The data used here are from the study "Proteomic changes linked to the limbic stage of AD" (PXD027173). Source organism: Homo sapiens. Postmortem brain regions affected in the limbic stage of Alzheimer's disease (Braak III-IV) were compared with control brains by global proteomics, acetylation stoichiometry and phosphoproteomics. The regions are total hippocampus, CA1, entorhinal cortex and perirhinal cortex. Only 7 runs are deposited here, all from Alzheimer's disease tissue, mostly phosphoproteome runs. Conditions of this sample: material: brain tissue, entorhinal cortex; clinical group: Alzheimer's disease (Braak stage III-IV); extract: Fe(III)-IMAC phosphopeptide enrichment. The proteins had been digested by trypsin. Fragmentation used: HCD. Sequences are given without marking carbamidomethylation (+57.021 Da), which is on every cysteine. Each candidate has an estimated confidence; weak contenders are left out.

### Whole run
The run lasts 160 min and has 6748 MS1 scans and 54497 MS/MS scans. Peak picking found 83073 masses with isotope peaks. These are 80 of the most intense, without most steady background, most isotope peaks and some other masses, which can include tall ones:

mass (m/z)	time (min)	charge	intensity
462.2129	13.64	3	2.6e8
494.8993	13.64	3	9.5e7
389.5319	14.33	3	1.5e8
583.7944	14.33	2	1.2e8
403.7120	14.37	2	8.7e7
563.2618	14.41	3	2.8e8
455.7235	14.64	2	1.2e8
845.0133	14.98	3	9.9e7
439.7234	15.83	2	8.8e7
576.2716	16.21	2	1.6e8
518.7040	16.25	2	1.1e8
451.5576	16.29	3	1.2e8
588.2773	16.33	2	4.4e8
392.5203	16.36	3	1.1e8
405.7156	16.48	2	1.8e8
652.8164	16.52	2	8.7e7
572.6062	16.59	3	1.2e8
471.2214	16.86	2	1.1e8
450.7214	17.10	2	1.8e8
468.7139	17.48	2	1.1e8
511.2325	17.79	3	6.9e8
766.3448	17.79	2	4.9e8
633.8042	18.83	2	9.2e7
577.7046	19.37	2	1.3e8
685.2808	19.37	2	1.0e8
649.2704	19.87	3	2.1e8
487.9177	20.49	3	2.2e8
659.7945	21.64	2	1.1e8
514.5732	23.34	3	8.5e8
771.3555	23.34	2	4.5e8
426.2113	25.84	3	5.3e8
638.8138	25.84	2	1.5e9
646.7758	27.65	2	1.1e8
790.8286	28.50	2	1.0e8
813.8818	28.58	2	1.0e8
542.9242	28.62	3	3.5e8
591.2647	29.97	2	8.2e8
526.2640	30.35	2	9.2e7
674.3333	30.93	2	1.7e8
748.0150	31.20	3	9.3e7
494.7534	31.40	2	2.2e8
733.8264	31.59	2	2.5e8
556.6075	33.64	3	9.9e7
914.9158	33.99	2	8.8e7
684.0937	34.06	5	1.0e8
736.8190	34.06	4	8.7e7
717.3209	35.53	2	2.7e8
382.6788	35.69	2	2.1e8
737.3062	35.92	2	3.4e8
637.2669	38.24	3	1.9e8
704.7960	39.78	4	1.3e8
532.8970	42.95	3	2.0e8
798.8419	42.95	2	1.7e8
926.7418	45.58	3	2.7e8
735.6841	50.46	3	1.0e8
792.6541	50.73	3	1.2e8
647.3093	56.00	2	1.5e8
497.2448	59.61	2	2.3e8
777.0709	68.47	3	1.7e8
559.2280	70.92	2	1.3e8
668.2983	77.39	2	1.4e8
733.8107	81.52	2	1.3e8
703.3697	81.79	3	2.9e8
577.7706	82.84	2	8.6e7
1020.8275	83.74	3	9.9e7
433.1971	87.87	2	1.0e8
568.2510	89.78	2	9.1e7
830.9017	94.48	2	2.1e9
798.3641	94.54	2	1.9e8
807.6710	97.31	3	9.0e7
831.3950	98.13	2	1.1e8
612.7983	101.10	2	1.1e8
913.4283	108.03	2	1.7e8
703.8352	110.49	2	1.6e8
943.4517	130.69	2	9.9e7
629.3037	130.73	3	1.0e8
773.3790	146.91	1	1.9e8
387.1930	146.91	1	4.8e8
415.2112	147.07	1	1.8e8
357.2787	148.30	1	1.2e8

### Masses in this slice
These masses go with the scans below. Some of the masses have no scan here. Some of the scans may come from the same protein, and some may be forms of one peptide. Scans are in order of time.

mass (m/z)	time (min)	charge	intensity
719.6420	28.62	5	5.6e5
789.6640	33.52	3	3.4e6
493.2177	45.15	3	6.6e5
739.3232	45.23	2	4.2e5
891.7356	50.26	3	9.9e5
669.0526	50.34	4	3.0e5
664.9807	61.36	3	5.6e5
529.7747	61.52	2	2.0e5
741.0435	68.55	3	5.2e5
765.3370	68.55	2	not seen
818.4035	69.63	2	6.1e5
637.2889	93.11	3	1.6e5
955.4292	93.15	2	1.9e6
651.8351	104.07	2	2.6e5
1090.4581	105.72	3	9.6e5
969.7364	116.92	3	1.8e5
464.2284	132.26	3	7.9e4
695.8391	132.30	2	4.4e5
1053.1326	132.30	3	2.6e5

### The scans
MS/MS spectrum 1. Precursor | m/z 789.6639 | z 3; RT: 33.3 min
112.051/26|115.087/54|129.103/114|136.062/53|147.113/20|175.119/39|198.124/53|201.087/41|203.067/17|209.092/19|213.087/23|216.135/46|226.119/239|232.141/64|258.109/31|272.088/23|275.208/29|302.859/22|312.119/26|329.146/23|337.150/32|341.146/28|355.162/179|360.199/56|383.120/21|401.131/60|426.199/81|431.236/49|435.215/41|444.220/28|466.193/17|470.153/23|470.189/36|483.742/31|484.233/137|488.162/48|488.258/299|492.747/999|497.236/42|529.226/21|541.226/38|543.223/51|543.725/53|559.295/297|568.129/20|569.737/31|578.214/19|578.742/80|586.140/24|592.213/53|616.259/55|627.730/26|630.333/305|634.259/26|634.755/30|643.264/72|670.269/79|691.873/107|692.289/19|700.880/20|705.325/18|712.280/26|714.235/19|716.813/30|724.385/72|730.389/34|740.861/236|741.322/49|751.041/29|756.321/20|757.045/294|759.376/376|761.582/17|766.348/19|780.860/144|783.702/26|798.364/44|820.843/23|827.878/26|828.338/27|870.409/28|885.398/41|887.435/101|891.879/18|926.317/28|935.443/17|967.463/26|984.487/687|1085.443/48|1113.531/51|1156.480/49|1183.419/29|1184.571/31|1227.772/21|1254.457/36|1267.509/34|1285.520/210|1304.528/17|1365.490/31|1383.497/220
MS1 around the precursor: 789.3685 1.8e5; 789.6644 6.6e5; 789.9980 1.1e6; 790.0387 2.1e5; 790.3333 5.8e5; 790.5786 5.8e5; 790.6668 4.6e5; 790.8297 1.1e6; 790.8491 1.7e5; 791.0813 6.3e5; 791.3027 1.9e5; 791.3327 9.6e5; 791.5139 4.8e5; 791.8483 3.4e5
What it could be: unassigned

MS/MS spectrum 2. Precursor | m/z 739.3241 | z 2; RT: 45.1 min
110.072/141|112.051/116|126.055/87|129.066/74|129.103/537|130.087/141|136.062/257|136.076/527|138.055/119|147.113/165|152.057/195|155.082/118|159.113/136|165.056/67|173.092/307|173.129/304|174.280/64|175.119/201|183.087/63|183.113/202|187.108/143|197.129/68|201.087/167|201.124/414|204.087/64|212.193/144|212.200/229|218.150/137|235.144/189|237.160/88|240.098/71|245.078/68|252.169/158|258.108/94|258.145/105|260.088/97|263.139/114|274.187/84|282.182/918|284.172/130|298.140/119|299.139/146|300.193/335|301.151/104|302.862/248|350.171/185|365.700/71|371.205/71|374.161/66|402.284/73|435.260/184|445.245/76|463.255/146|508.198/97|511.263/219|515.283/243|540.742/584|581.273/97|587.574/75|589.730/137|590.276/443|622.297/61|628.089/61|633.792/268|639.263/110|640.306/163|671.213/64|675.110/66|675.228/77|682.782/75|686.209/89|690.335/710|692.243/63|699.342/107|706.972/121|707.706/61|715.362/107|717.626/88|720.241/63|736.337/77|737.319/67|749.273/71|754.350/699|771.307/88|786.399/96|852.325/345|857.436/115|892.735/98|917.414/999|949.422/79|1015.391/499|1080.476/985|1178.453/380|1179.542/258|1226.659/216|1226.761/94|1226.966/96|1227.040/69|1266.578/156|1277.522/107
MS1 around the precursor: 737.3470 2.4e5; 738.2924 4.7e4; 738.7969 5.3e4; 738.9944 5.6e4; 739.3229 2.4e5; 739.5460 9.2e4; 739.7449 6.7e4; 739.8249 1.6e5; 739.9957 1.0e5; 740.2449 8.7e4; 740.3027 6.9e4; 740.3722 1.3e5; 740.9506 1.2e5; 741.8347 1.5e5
What it could be:
* ISVYYNEAS[+79.9663]SHK (95%)
From: Tubulin beta-3 chain (TUBB3, Q13509)
Explained peaks: [(110.07, "imm(H)"), (129.10, "y1-H2O"), (130.09, "y1-NH3"), (136.08, "imm(Y)"), (147.11, "y1"), (159.11, "internal SV-CO"), (173.09, "internal EA-CO"), (173.13, "a2"), (183.11, "b2-H2O"), (187.11, "internal SV"), (201.09, "internal EA"), (201.12, "b2"), (235.14, "internal VY-CO"), (263.14, "internal VY"), (282.18, "b3-H2O"), (284.17, "y2"), (300.19, "b3"), (350.17, "internal SVY"), (371.21, "y3"), (435.26, "a4"), (445.25, "b4-H2O"), (463.26, "b4"), (508.20, "y8²⁺"), (511.26, "y5-H3PO4"), (540.74, "y9-H3PO4²⁺"), (589.73, "y9²⁺"), (590.28, "y10-H3PO4²⁺"), (633.79, "y11-H3PO4²⁺"), (639.26, "y10²⁺"), (640.31, "y6-H3PO4"), (682.78, "y11²⁺"), (690.34, "prec-H3PO4²⁺"), (754.35, "y7-H3PO4"), (852.33, "y7"), (917.41, "y8-H3PO4"), (1015.39, "y8"), (1080.48, "y9-H3PO4"), (1178.45, "y9"), (1179.54, "y10-H3PO4"), (1266.58, "y11-H3PO4"), (1277.52, "y10")]

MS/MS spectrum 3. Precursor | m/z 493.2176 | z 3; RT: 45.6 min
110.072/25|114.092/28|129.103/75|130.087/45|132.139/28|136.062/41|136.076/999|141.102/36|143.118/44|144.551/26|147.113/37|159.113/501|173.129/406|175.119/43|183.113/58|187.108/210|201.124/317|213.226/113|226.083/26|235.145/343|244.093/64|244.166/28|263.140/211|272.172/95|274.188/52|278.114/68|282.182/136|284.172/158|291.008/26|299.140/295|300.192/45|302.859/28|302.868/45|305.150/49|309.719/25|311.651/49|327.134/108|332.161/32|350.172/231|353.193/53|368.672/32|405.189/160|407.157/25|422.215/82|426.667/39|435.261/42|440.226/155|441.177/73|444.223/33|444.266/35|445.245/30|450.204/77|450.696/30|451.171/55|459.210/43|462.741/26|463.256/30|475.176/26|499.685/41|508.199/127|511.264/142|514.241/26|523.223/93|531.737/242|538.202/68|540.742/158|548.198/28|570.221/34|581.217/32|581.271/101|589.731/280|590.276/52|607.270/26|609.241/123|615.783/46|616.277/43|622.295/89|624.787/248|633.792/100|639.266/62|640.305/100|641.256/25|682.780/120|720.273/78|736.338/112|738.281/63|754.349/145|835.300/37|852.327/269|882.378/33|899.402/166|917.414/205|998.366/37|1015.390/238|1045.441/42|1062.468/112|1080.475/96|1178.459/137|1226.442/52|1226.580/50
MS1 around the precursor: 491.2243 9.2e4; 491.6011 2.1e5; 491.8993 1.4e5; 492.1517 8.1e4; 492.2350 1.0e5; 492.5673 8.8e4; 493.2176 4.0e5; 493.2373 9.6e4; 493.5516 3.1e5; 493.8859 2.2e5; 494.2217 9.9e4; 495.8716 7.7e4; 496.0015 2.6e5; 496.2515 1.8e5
Same neutral mass as scan 2, in a different charge state. A modification may sit on another residue here, which would move the fragments between the two sites. Recurring here: that scan's y2, y7, y8, y8²⁺, y9, y9²⁺, y10²⁺ and y11²⁺.
What it could be:
* ISVYYNEASS[+79.9663]HK (98%)
From: Tubulin beta-3 chain (TUBB3, Q13509)
Explained peaks: [(110.07, "imm(H)"), (129.10, "y1-H2O"), (130.09, "y1-NH3"), (136.08, "imm(Y)"), (147.11, "y1"), (159.11, "internal SV-CO"), (173.13, "a2"), (183.11, "b2-H2O"), (187.11, "internal SV"), (201.12, "b2"), (226.08, "internal NE-H2O"), (235.15, "internal VY-CO"), (244.09, "internal NE"), (263.14, "internal VY"), (278.11, "internal YN"), (282.18, "b3-H2O"), (284.17, "y2"), (299.14, "internal YY-CO"), (300.19, "b3"), (327.13, "internal YY"), (332.16, "internal SVY-H2O"), (350.17, "internal SVY"), (353.19, "y3-H3PO4"), (407.16, "internal YNE"), (426.67, "y7²⁺"), (435.26, "a4"), (440.23, "y4-H3PO4"), (441.18, "internal YYN"), (445.25, "b4-H2O"), (451.17, "y3"), (459.21, "y8-H3PO4²⁺"), (463.26, "b4"), (499.69, "y8-NH3²⁺"), (508.20, "y8²⁺"), (511.26, "y5-H3PO4"), (538.20, "y4"), (540.74, "y9-H3PO4²⁺"), (570.22, "internal YYNE"), (581.22, "y9-NH3²⁺"), (589.73, "y9²⁺"), (590.28, "y10-H3PO4²⁺"), (609.24, "y5"), (633.79, "y11-H3PO4²⁺"), (639.27, "y10²⁺"), (640.31, "y6-H3PO4"), (682.78, "y11²⁺"), (720.27, "y6-H2O"), (738.28, "y6"), (754.35, "y7-H3PO4"), (835.30, "y7-NH3"), (852.33, "y7"), (917.41, "y8-H3PO4"), (998.37, "y8-NH3"), (1015.39, "y8"), (1080.48, "y9-H3PO4"), (1178.46, "y9")]

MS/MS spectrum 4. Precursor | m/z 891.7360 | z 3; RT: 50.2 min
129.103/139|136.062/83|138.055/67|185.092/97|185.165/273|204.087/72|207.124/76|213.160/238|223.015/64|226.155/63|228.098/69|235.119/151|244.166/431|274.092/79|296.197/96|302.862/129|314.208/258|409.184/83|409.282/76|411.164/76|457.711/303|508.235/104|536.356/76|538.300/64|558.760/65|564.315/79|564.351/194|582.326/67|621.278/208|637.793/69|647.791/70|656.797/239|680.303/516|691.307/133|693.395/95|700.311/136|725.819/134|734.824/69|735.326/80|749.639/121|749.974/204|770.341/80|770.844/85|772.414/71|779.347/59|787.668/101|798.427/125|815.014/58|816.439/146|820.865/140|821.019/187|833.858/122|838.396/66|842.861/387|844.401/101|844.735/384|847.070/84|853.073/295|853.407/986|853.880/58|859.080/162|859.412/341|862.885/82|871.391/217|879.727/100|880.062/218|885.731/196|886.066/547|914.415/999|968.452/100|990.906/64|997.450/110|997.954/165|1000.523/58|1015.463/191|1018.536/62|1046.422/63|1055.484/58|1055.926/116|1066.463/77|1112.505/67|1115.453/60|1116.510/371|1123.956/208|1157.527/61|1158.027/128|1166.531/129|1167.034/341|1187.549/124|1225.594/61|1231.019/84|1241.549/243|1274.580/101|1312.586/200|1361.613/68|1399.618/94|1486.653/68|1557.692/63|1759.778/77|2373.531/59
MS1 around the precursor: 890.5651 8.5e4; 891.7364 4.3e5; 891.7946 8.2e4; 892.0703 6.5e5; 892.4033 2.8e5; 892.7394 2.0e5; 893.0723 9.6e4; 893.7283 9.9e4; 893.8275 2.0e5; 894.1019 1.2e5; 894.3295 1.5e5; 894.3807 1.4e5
What it could be:
* IVTIHECDSGEASSATTPHPATS[+79.9663]PK (98%)
From: Voltage-dependent calcium channel beta subunit-associated regulatory protein (CBARP, Q8N350)
Explained peaks: [(129.10, "y1-H2O"), (185.17, "a2"), (207.12, "internal PH-CO"), (213.16, "b2"), (226.16, "y2-H2O"), (235.12, "internal PH"), (244.17, "y2"), (296.20, "b3-H2O"), (314.21, "b3"), (409.18, "y7²⁺"), (409.28, "b4-H2O"), (411.16, "y3"), (457.71, "y8²⁺"), (508.24, "y9²⁺"), (536.36, "a5"), (558.76, "y10²⁺"), (564.35, "b5"), (582.33, "y6-H3PO4"), (621.28, "b11²⁺"), (637.79, "y12²⁺"), (647.79, "b12-H2O²⁺"), (656.80, "b12²⁺"), (680.30, "y6"), (691.31, "b13-H2O²⁺"), (693.40, "b6"), (700.31, "b13²⁺"), (734.82, "b14-H2O²⁺"), (735.33, "b14-H2O²⁺ iso1"), (770.34, "b15-H2O²⁺"), (770.84, "b15-H2O²⁺ iso1"), (779.35, "b15²⁺"), (816.44, "y8-H3PO4"), (820.87, "b16-H2O²⁺"), (821.02, "y23³⁺"), (859.08, "prec-H3PO4³⁺"), (859.41, "prec-H3PO4³⁺ iso1"), (871.39, "b17-H2O²⁺"), (885.73, "prec-H2O³⁺"), (886.07, "prec-NH3³⁺"), (914.42, "y8"), (968.45, "b8"), (990.91, "y19²⁺"), (997.45, "b19²⁺"), (997.95, "b19²⁺ iso1"), (1015.46, "y9"), (1018.54, "y10-H3PO4"), (1046.42, "y20-H2O²⁺"), (1055.48, "b9"), (1112.51, "b10"), (1115.45, "y21-NH3²⁺"), (1116.51, "y10"), (1123.96, "y21²⁺"), (1166.53, "b23-H3PO4²⁺"), (1167.03, "b23-H3PO4²⁺ iso1"), (1187.55, "y11"), (1231.02, "y23²⁺"), (1241.55, "b11"), (1274.58, "y12"), (1312.59, "b12"), (1361.61, "y13"), (1399.62, "b13"), (1486.65, "b14"), (1557.69, "b15"), (1759.78, "b17")]

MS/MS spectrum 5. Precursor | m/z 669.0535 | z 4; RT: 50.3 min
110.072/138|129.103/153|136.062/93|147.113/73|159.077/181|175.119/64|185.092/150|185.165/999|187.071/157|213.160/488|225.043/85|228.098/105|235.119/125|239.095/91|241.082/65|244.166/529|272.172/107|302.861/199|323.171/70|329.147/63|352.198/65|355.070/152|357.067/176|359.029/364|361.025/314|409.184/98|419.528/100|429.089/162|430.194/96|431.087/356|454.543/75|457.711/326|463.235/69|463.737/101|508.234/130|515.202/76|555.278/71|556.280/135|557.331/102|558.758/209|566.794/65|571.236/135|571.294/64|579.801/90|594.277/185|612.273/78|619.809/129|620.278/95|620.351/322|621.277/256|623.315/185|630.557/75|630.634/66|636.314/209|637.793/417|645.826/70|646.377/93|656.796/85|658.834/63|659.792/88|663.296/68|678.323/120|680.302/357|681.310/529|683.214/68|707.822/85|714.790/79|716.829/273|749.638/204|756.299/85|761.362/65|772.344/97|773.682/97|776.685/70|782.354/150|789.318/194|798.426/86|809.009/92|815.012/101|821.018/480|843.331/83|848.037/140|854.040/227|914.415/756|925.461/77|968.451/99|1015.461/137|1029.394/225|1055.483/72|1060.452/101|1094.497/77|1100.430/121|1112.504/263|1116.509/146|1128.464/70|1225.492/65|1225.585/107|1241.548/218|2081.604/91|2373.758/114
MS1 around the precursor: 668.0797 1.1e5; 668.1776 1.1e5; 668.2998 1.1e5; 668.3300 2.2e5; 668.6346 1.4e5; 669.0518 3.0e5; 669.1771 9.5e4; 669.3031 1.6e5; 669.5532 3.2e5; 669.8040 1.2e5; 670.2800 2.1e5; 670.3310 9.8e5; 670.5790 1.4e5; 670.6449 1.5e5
The same neutral mass as scan 4, at another charge and at about the same time. Shared peaks include scan 4's y8, y8²⁺, y9, y9²⁺, y10, y10²⁺, y12²⁺ and y23³⁺.
What it could be:
* IVTIHECDSGEASSATTPHPATS[+79.9663]PK (85%)
* IVTIHECDSGEASSATTPHPAT[+79.9663]SPK (10%)
Same sequence; the site is what is uncertain.
From: Voltage-dependent calcium channel beta subunit-associated regulatory protein (CBARP, Q8N350)
Explained peaks (best match): [(110.07, "imm(H)"), (129.10, "y1-H2O"), (147.11, "y1"), (159.08, "internal AS"), (185.17, "a2"), (187.07, "internal GE"), (213.16, "b2"), (235.12, "internal PH"), (244.17, "y2"), (352.20, "internal TIH"), (409.18, "y7²⁺"), (454.54, "y13³⁺"), (457.71, "y8²⁺"), (508.23, "y9²⁺"), (558.76, "y10²⁺"), (594.28, "y11²⁺"), (612.27, "b11-H2O²⁺"), (621.28, "b11²⁺"), (637.79, "y12²⁺"), (656.80, "b12²⁺"), (680.30, "y6"), (681.31, "y13²⁺"), (707.82, "y14-H2O²⁺"), (716.83, "y14²⁺"), (749.64, "y21³⁺"), (772.34, "y15-H2O²⁺"), (821.02, "y23³⁺"), (854.04, "y24³⁺"), (914.42, "y8"), (968.45, "b8"), (1015.46, "y9"), (1055.48, "b9"), (1094.50, "b10-H2O"), (1112.50, "b10"), (1116.51, "y10"), (1241.55, "b11")]

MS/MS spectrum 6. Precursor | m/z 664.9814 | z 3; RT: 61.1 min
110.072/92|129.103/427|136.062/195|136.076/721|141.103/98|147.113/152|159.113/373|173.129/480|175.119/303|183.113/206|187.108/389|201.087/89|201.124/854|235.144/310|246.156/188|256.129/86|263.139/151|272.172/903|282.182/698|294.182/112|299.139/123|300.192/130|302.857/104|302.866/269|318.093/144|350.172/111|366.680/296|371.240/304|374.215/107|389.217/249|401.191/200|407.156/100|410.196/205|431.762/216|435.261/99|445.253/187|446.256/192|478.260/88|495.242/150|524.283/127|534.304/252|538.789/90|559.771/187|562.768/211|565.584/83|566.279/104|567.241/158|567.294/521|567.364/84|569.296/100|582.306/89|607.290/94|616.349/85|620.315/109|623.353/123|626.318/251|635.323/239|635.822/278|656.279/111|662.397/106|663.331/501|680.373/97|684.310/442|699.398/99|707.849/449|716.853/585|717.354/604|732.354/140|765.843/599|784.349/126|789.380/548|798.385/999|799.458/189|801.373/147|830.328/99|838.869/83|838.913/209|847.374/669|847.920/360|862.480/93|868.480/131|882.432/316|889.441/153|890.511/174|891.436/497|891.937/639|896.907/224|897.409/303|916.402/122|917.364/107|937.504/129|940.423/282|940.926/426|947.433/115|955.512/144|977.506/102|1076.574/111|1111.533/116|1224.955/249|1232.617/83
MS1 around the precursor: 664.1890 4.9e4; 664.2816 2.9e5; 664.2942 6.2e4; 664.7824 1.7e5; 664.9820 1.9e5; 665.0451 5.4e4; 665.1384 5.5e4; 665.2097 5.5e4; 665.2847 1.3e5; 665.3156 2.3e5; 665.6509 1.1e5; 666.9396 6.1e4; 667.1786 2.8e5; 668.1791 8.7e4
Relative to scan 2, the neutral mass is about 515.29 Da heavier. Recurring here: that scan's b2 and b3. Moved by the same mass, divided by the ion's charge: that scan's y1 to 662.40 (y5 here), y2 to 799.46 (y6 here), y8²⁺ to 765.84 (y12²⁺ here), y9²⁺ to 847.37 (y13²⁺ here), y10²⁺ to 896.91 (y14²⁺ here).
What it could be:
* ISVYYNEASS[+79.9663]HKYVPR (85%)
* ISVYYNEAS[+79.9663]SHKYVPR (15%)
Same sequence; the site is what is uncertain.
From: Tubulin beta-3 chain (TUBB3, Q13509)
Explained peaks (best match): [(110.07, "imm(H)"), (136.08, "imm(Y)"), (159.11, "internal SV-CO"), (173.13, "a2"), (175.12, "y1"), (183.11, "b2-H2O"), (187.11, "internal SV"), (201.09, "internal EA"), (201.12, "b2"), (235.14, "internal VY-CO"), (263.14, "internal VY"), (272.17, "y2"), (282.18, "b3-H2O"), (300.19, "b3"), (350.17, "internal SVY"), (371.24, "y3"), (407.16, "internal YNE"), (478.26, "y8-H3PO4²⁺"), (534.30, "y4"), (562.77, "y9²⁺"), (626.32, "b5"), (635.32, "y11-H3PO4²⁺"), (635.82, "y11-H3PO4²⁺ iso1"), (662.40, "y5"), (684.31, "y11²⁺"), (716.85, "y12-H3PO4²⁺"), (717.35, "y12-H3PO4²⁺ iso1"), (765.84, "y12²⁺"), (798.39, "y13-H3PO4²⁺"), (799.46, "y6"), (847.37, "y13²⁺"), (847.92, "y14-H3PO4²⁺"), (868.48, "y7-H3PO4"), (891.44, "y15-H3PO4²⁺"), (891.94, "y15-H3PO4²⁺ iso1"), (896.91, "y14²⁺"), (897.41, "y14²⁺ iso1"), (955.51, "y8-H3PO4")]

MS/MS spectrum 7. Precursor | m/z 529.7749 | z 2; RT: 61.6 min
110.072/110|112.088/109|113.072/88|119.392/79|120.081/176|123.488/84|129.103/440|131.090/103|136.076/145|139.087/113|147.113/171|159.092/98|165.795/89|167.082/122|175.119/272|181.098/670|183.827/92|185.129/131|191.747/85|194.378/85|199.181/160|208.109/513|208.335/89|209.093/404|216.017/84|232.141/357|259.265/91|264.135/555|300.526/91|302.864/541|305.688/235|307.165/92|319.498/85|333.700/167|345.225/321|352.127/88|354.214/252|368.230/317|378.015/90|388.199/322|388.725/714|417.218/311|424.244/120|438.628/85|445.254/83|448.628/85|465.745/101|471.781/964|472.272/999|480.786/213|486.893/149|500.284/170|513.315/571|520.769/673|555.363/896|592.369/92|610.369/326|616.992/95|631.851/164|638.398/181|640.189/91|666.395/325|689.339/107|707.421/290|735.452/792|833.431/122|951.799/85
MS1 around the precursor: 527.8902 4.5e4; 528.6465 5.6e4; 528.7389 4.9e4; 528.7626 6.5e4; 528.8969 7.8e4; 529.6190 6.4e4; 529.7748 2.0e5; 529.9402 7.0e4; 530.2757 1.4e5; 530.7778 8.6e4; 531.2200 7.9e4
What it could be:
* LAS[+79.9663]PPPALGR (99%)
From: Voltage-dependent calcium channel beta subunit-associated regulatory protein (CBARP, Q8N350)
Explained peaks: [(112.09, "imm(R-NH3)"), (175.12, "y1"), (185.13, "b2"), (232.14, "y2"), (305.69, "y6²⁺"), (345.23, "y3"), (352.13, "b3"), (354.21, "y7²⁺"), (388.73, "y8-H3PO4²⁺"), (424.24, "y9-H3PO4²⁺"), (480.79, "prec-H3PO4²⁺"), (513.32, "y5"), (520.77, "prec-H2O²⁺"), (610.37, "y6"), (707.42, "y7")]

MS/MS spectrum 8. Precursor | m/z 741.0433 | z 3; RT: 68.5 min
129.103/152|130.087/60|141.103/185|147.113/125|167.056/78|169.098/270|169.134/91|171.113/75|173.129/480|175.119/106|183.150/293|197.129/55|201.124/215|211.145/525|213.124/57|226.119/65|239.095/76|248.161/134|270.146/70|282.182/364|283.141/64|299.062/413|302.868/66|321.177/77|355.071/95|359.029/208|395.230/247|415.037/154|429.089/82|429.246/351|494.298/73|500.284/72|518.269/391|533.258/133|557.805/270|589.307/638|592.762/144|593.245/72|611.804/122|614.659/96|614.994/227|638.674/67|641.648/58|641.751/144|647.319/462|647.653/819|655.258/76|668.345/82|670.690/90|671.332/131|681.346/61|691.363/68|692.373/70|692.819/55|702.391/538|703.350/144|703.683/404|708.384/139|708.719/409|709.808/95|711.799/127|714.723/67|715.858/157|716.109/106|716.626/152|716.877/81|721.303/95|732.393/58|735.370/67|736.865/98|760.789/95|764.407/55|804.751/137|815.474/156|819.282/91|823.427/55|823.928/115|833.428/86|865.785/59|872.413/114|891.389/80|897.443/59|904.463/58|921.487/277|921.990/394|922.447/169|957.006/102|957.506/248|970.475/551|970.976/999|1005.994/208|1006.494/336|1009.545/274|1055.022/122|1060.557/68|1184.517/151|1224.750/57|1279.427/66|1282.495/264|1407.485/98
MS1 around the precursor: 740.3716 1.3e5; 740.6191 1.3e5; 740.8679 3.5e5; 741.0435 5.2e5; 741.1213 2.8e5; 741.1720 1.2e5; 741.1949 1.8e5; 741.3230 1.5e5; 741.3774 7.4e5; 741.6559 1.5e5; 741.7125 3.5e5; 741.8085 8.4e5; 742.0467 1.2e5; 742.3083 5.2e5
What it could be:
* LPAPVAQRPDS[+79.9663]PGGGLQAPGQK (90%)
From: Intracellular hyaluronan-binding protein 4 (HABP4, Q5JVS0)
Explained peaks: [(129.10, "y1-H2O"), (130.09, "y1-NH3"), (147.11, "y1"), (183.15, "a2"), (211.15, "b2"), (226.12, "internal APG"), (282.18, "b3"), (283.14, "internal PGQ"), (429.25, "y4"), (500.28, "y5"), (557.81, "b11-H3PO4²⁺"), (647.32, "y19³⁺"), (647.65, "y19³⁺ iso1"), (703.35, "y21³⁺"), (708.38, "prec-H3PO4³⁺"), (735.37, "prec-NH3³⁺"), (823.43, "y17-H3PO4²⁺"), (872.41, "y17²⁺"), (921.49, "y19-H3PO4²⁺"), (921.99, "y19-H3PO4²⁺ iso1"), (957.01, "y20-H3PO4²⁺"), (970.48, "y19²⁺"), (970.98, "y19²⁺ iso1"), (1005.99, "y20²⁺"), (1006.49, "y20²⁺ iso1"), (1009.55, "y11")]

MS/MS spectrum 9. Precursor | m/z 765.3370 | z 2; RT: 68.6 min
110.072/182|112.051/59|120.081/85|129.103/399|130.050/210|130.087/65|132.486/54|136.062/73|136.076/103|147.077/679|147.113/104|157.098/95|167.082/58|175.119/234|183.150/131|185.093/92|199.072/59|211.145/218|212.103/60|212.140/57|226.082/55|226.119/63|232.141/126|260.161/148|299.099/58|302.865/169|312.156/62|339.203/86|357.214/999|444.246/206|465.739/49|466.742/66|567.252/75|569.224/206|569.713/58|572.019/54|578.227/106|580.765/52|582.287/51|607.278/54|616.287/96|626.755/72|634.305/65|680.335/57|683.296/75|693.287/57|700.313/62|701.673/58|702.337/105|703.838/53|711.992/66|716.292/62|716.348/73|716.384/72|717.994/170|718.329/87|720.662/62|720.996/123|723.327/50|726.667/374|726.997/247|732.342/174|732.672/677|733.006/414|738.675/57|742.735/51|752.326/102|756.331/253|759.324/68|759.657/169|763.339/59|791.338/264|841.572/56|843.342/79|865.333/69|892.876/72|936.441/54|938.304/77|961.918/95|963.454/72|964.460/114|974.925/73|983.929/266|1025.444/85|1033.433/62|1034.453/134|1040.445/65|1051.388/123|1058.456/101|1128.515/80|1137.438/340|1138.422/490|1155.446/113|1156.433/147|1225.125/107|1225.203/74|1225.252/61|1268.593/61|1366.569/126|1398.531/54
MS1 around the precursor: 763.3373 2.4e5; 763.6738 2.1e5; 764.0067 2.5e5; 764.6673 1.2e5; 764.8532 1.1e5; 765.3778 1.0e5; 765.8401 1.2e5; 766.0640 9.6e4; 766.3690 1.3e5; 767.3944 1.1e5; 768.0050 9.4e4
What it could be:
* QPSPSHDGS[+79.9663]LSPLQ (70%)
* QPS[+79.9663]PSHDGSLSPLQ (25%)
Same sequence; the site is what is uncertain.
From: Protein phosphatase 1 regulatory subunit 14A (PPP1R14A, Q96A00)
Explained peaks (best match): [(110.07, "imm(H)"), (130.05, "y1-NH3"), (147.08, "y1"), (226.12, "b2"), (260.16, "y2"), (339.20, "y3-H2O"), (357.21, "y3"), (444.25, "y4"), (578.23, "b11-H2O²⁺"), (616.29, "b6-H2O"), (626.76, "b12-H2O²⁺"), (683.30, "b13-H2O²⁺"), (716.35, "prec-H3PO4²⁺"), (756.33, "prec-H2O²⁺"), (763.34, "y7-H2O"), (1033.43, "y9"), (1155.45, "b11-H2O"), (1156.43, "b11-NH3"), (1366.57, "b13-NH3")]

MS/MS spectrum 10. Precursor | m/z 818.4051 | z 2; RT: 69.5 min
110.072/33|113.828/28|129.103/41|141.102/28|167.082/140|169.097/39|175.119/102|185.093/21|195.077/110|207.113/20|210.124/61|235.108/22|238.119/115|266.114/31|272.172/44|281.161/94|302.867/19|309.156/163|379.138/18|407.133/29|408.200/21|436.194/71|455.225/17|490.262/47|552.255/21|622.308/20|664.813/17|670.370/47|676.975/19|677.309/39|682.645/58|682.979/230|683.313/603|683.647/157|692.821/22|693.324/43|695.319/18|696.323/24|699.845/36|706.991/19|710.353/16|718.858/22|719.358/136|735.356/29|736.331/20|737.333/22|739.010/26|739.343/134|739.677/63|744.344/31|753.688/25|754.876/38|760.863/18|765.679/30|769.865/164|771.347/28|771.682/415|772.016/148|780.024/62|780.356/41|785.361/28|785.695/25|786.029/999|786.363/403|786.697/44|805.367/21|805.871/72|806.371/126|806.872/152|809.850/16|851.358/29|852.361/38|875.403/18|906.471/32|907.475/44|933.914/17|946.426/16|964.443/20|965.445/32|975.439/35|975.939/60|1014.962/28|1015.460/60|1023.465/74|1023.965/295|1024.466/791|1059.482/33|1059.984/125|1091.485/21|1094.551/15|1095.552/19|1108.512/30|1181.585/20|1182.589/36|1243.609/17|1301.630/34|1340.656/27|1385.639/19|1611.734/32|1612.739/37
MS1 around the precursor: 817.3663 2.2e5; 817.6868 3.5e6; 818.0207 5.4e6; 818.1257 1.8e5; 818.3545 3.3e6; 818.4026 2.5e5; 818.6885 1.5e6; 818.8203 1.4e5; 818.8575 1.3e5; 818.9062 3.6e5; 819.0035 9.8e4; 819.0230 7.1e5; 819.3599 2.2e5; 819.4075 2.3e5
What it could be:
* GAAPSASSTPTIIAS[+79.9663]PK (85%)
* none of these (15%)
From: Gamma-aminobutyric acid receptor subunit alpha-3 (GABRA3, P34903)
Explained peaks: [(129.10, "y1-H2O"), (455.23, "b6"), (718.86, "y14²⁺"), (906.47, "y8"), (1094.55, "y10"), (1095.55, "y10 iso1"), (1181.59, "y11")]

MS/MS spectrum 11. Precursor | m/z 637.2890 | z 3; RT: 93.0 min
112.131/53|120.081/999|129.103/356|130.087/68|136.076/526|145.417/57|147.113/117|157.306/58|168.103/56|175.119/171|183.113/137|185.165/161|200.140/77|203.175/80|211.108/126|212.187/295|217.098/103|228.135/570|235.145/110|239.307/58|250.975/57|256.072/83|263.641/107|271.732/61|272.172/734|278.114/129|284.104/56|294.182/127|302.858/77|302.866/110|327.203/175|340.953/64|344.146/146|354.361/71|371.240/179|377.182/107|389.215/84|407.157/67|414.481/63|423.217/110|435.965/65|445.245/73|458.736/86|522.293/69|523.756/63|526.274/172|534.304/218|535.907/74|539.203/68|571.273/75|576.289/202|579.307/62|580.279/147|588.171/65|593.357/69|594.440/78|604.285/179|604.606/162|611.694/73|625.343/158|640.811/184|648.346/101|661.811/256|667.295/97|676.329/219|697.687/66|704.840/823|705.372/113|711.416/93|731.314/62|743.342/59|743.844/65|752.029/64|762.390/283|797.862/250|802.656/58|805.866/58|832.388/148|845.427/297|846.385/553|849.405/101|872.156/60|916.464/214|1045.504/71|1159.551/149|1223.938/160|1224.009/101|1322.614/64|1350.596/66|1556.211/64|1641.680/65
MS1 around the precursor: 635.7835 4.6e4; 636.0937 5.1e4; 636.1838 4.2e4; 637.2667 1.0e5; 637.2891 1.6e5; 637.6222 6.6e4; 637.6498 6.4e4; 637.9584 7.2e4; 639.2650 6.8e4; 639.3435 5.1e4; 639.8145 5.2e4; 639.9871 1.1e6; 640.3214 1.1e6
What it could be:
* INVYYNEAT[+79.9663]GGNYVPR (99%)
From: Tubulin beta-4A chain (TUBB4A, P04350)
Explained peaks: [(136.08, "imm(Y)"), (175.12, "y1"), (200.14, "a2"), (211.11, "b2-NH3"), (228.14, "b2"), (272.17, "y2"), (327.20, "b3"), (371.24, "y3"), (377.18, "internal NVY"), (407.16, "internal YNE"), (423.22, "y8-H3PO4²⁺"), (458.74, "y9-H3PO4²⁺"), (534.30, "y4"), (580.28, "y11-H3PO4²⁺"), (648.35, "y5"), (661.81, "y12-H3PO4²⁺"), (705.37, "y6"), (743.34, "y13-H3PO4²⁺"), (743.84, "y13-H3PO4²⁺ iso1"), (762.39, "y7"), (845.43, "y8-H3PO4"), (916.46, "y9-H3PO4"), (1045.50, "y10-H3PO4"), (1159.55, "y11-H3PO4"), (1322.61, "y12-H3PO4")]

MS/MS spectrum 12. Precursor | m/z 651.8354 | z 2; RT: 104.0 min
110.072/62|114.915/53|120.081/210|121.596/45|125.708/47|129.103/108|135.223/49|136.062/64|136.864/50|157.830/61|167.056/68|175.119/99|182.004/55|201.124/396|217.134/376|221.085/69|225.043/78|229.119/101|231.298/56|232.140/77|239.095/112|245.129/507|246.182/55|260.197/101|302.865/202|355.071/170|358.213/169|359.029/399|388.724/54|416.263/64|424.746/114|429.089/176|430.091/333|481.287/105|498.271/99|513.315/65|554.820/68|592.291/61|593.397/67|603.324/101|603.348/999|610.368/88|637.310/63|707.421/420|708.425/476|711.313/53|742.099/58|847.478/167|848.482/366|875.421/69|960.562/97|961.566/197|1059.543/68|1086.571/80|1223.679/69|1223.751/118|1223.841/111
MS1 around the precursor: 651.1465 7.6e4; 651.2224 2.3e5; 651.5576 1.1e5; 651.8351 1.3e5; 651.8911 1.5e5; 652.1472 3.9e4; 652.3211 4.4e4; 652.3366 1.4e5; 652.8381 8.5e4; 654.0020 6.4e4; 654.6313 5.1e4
Relative to scan 7, the neutral mass is about 244.12 Da heavier. Shared peaks include that scan's y1, y2, y5, y6 and y7.
What it could be:
* PFLAS[+79.9663]PPPALGR (99%)
From: Voltage-dependent calcium channel beta subunit-associated regulatory protein (CBARP, Q8N350)
Explained peaks: [(120.08, "imm(F)"), (175.12, "y1"), (217.13, "a2"), (232.14, "y2"), (245.13, "b2"), (358.21, "b3"), (388.72, "y8-H3PO4²⁺"), (416.26, "y4"), (498.27, "b5-H3PO4"), (513.32, "y5"), (610.37, "y6"), (707.42, "y7"), (847.48, "y9-H3PO4"), (960.56, "y10-H3PO4")]

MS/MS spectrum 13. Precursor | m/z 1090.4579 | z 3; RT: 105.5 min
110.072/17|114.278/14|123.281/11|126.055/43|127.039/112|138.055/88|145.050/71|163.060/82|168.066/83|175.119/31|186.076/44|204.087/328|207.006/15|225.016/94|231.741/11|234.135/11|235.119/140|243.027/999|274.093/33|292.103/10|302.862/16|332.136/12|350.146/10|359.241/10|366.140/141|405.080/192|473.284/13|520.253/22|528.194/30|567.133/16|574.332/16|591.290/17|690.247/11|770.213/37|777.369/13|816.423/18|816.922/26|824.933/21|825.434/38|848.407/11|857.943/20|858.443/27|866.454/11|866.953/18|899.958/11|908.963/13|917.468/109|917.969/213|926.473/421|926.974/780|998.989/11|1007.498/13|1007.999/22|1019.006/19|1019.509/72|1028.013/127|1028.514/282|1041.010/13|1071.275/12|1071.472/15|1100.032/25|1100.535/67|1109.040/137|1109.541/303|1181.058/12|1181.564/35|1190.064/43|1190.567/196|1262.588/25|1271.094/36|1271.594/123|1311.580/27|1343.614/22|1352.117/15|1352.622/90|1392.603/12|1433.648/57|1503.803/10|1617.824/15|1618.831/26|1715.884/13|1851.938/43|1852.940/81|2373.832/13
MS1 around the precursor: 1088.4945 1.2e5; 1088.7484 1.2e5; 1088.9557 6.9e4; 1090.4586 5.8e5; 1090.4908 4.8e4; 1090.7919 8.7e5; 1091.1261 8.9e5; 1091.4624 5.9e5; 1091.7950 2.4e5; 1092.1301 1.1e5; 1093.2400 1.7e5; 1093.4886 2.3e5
What it could be: no confident match

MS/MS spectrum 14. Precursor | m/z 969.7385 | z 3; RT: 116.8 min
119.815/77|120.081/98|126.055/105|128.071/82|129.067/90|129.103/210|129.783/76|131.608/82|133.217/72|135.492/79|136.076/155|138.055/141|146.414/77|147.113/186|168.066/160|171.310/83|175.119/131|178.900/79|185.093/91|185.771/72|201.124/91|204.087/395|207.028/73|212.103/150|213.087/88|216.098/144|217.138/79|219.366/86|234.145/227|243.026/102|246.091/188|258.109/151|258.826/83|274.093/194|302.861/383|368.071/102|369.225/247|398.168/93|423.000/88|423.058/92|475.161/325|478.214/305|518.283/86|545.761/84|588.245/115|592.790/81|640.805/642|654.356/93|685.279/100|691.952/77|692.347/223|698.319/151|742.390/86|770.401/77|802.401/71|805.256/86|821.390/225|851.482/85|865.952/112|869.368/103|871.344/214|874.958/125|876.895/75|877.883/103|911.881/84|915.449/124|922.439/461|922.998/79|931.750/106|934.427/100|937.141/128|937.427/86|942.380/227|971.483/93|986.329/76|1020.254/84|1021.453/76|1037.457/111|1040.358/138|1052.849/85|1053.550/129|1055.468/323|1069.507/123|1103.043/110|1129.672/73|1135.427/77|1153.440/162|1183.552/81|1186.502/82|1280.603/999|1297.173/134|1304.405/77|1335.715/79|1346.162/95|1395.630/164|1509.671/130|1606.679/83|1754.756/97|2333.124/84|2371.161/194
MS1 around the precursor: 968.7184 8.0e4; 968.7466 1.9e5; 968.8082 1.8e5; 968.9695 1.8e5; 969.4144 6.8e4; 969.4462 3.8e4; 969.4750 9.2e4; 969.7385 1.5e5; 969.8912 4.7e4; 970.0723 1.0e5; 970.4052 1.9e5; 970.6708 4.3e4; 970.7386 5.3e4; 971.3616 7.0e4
What it could be:
* GAESAES[+79.9663]ADAAIMNNDPNFTETIDESK (55%)
* GAES[+79.9663]AESADAAIMNNDPNFTETIDESK (45%)
Same sequence; the site is what is uncertain.
From: Contactin-associated protein-like 2 (CNTNAP2, Q9UHC6)
Explained peaks (best match): [(120.08, "imm(F)"), (129.07, "b2"), (129.10, "y1-H2O"), (147.11, "y1"), (185.09, "internal DP-CO"), (212.10, "internal PN"), (213.09, "internal DP"), (234.15, "y2"), (246.09, "internal MN"), (258.11, "b3"), (398.17, "b5-H2O"), (475.16, "internal MNND"), (478.21, "y4"), (640.81, "y11²⁺"), (685.28, "b8-H3PO4"), (692.35, "y6"), (698.32, "y12²⁺"), (821.39, "y7"), (869.37, "y15-NH3²⁺"), (871.34, "b10-H3PO4"), (877.88, "y15²⁺"), (922.44, "y8"), (934.43, "y16²⁺"), (942.38, "b11-H3PO4"), (1040.36, "b11"), (1055.47, "b12-H3PO4"), (1069.51, "y9"), (1135.43, "b12-H2O"), (1153.44, "b12"), (1183.55, "y10"), (1186.50, "b13-H3PO4"), (1280.60, "y11"), (1395.63, "y12"), (1509.67, "y13"), (1606.68, "y14-NH3"), (1754.76, "y15")]

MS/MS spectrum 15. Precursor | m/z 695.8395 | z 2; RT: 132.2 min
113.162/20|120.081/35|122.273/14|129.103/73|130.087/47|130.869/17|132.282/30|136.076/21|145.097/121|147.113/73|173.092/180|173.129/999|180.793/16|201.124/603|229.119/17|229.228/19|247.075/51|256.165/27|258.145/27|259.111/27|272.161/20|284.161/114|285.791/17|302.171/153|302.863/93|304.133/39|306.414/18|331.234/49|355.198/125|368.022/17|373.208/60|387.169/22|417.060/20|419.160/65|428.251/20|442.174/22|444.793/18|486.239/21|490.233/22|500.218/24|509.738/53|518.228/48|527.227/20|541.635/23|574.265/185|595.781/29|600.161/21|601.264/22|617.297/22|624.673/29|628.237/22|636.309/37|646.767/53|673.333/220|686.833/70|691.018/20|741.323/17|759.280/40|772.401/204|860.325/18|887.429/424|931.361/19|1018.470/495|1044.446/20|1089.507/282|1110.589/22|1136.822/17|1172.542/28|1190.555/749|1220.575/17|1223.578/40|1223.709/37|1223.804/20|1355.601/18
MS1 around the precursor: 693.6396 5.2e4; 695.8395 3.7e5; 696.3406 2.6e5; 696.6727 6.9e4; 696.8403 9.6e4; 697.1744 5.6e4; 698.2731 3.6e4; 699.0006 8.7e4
What it could be:
* TVTAMDVVY[+79.9663]ALK (99%)
From: Histone H4 (H4C1, P62805)
Explained peaks: [(129.10, "y1-H2O"), (130.09, "y1-NH3"), (136.08, "imm(Y)"), (145.10, "internal TA-CO"), (147.11, "y1"), (173.09, "internal TA"), (173.13, "a2"), (201.12, "b2"), (247.08, "internal MD"), (272.16, "internal VTA"), (284.16, "b3-H2O"), (302.17, "b3"), (304.13, "internal TAM"), (331.23, "y3"), (355.20, "b4-H2O"), (373.21, "b4"), (419.16, "internal TAMD"), (442.17, "internal VVY[+79.9663]"), (486.24, "b5-H2O"), (509.74, "y8²⁺"), (527.23, "internal VY[+79.9663]AL"), (574.27, "y4"), (595.78, "y10²⁺"), (601.26, "b6-H2O"), (636.31, "y11-H2O²⁺"), (673.33, "y5"), (686.83, "prec-H2O²⁺"), (772.40, "y6"), (887.43, "y7"), (1018.47, "y8"), (1089.51, "y9"), (1172.54, "y10-H2O"), (1190.56, "y10")]

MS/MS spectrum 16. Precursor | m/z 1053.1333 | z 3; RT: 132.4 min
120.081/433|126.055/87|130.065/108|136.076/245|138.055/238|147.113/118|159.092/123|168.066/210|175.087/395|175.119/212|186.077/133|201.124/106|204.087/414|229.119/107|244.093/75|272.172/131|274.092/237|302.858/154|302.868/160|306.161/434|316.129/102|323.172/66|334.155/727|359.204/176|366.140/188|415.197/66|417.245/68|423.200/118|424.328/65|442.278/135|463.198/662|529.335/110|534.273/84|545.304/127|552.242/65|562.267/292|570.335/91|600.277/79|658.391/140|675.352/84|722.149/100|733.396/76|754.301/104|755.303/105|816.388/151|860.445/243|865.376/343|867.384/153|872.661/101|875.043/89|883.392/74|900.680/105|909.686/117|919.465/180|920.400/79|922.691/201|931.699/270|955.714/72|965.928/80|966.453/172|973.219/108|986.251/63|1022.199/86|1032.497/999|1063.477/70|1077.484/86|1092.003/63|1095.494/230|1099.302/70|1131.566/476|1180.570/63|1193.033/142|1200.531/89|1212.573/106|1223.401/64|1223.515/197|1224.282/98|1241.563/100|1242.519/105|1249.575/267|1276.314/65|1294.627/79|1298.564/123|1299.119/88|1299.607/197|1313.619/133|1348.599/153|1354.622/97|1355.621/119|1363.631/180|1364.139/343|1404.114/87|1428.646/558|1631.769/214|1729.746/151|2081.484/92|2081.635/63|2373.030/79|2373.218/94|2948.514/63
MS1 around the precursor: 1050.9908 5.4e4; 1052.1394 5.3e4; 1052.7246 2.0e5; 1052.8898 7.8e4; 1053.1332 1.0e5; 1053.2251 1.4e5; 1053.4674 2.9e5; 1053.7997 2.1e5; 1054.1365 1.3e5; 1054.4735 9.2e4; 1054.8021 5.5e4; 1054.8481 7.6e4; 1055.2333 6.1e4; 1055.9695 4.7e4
What it could be:
* FWEVISDEHGIDPS[+79.9663]GNYVGDSDLQLER (99%)
From: Tubulin beta-3 chain (TUBB3, Q13509)
Explained peaks: [(120.08, "imm(F)"), (136.08, "imm(Y)"), (159.09, "imm(W)"), (175.12, "y1"), (201.12, "internal IS"), (229.12, "internal EV"), (306.16, "a2"), (316.13, "internal WE"), (334.16, "b2"), (415.20, "internal WEV"), (417.25, "y3"), (423.20, "internal HGID"), (463.20, "b3"), (534.27, "a4"), (545.30, "y4"), (562.27, "b4"), (658.39, "y5"), (675.35, "b5"), (816.39, "y15-H3PO4²⁺"), (860.45, "y7"), (865.38, "y15²⁺"), (883.39, "b16-H3PO4²⁺"), (1032.50, "y9"), (1092.00, "y20-H3PO4²⁺"), (1131.57, "y10"), (1193.03, "y22-H3PO4²⁺"), (1200.53, "b10"), (1249.58, "y23-H3PO4²⁺"), (1294.63, "y11"), (1298.56, "y23²⁺"), (1299.12, "y24-H3PO4²⁺"), (1313.62, "b11"), (1363.63, "y25-H3PO4²⁺"), (1364.14, "y25-H3PO4²⁺ iso1"), (1404.11, "y25-NH3²⁺"), (1428.65, "b12"), (1631.77, "y15-H3PO4"), (1729.75, "y15")]

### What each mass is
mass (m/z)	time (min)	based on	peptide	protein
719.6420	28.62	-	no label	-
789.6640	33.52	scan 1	no label	-
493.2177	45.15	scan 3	ISVYYNEASS[+79.9663]HK	TUBB3
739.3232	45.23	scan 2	ISVYYNEAS[+79.9663]SHK	TUBB3
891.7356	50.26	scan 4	IVTIHECDSGEASSATTPHPATS[+79.9663]PK	CBARP
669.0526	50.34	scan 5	IVTIHECDSGEASSATTPHPATS[+79.9663]PK (site uncertain)	CBARP
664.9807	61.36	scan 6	ISVYYNEASS[+79.9663]HKYVPR (site uncertain)	TUBB3
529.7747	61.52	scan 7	LAS[+79.9663]PPPALGR	CBARP
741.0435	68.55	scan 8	LPAPVAQRPDS[+79.9663]PGGGLQAPGQK	HABP4
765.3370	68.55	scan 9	QPSPSHDGS[+79.9663]LSPLQ (site uncertain)	PPP1R14A
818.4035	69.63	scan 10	GAAPSASSTPTIIAS[+79.9663]PK	GABRA3
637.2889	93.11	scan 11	INVYYNEAT[+79.9663]GGNYVPR	TUBB4A
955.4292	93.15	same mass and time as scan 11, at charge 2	INVYYNEAT[+79.9663]GGNYVPR	TUBB4A
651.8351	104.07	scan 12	PFLAS[+79.9663]PPPALGR	CBARP
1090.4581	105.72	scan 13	no label	-
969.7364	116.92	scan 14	GAESAES[+79.9663]ADAAIMNNDPNFTETIDESK (site uncertain)	CNTNAP2
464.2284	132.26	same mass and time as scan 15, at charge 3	TVTAMDVVY[+79.9663]ALK	H4C1
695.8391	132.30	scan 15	TVTAMDVVY[+79.9663]ALK	H4C1
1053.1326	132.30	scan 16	FWEVISDEHGIDPS[+79.9663]GNYVGDSDLQLER	TUBB3

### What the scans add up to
- Scans 2, 3, 6 and 16: 3 peptides of Tubulin beta-3 chain (TUBB3, Q13509). These scans cover residues 20-62 of its 450 residues.
- Scans 4, 5, 7 and 12: 3 peptides of Voltage-dependent calcium channel beta subunit-associated regulatory protein (CBARP, Q8N350). These scans cover residues 178-202 and 374-385 of its 705 residues.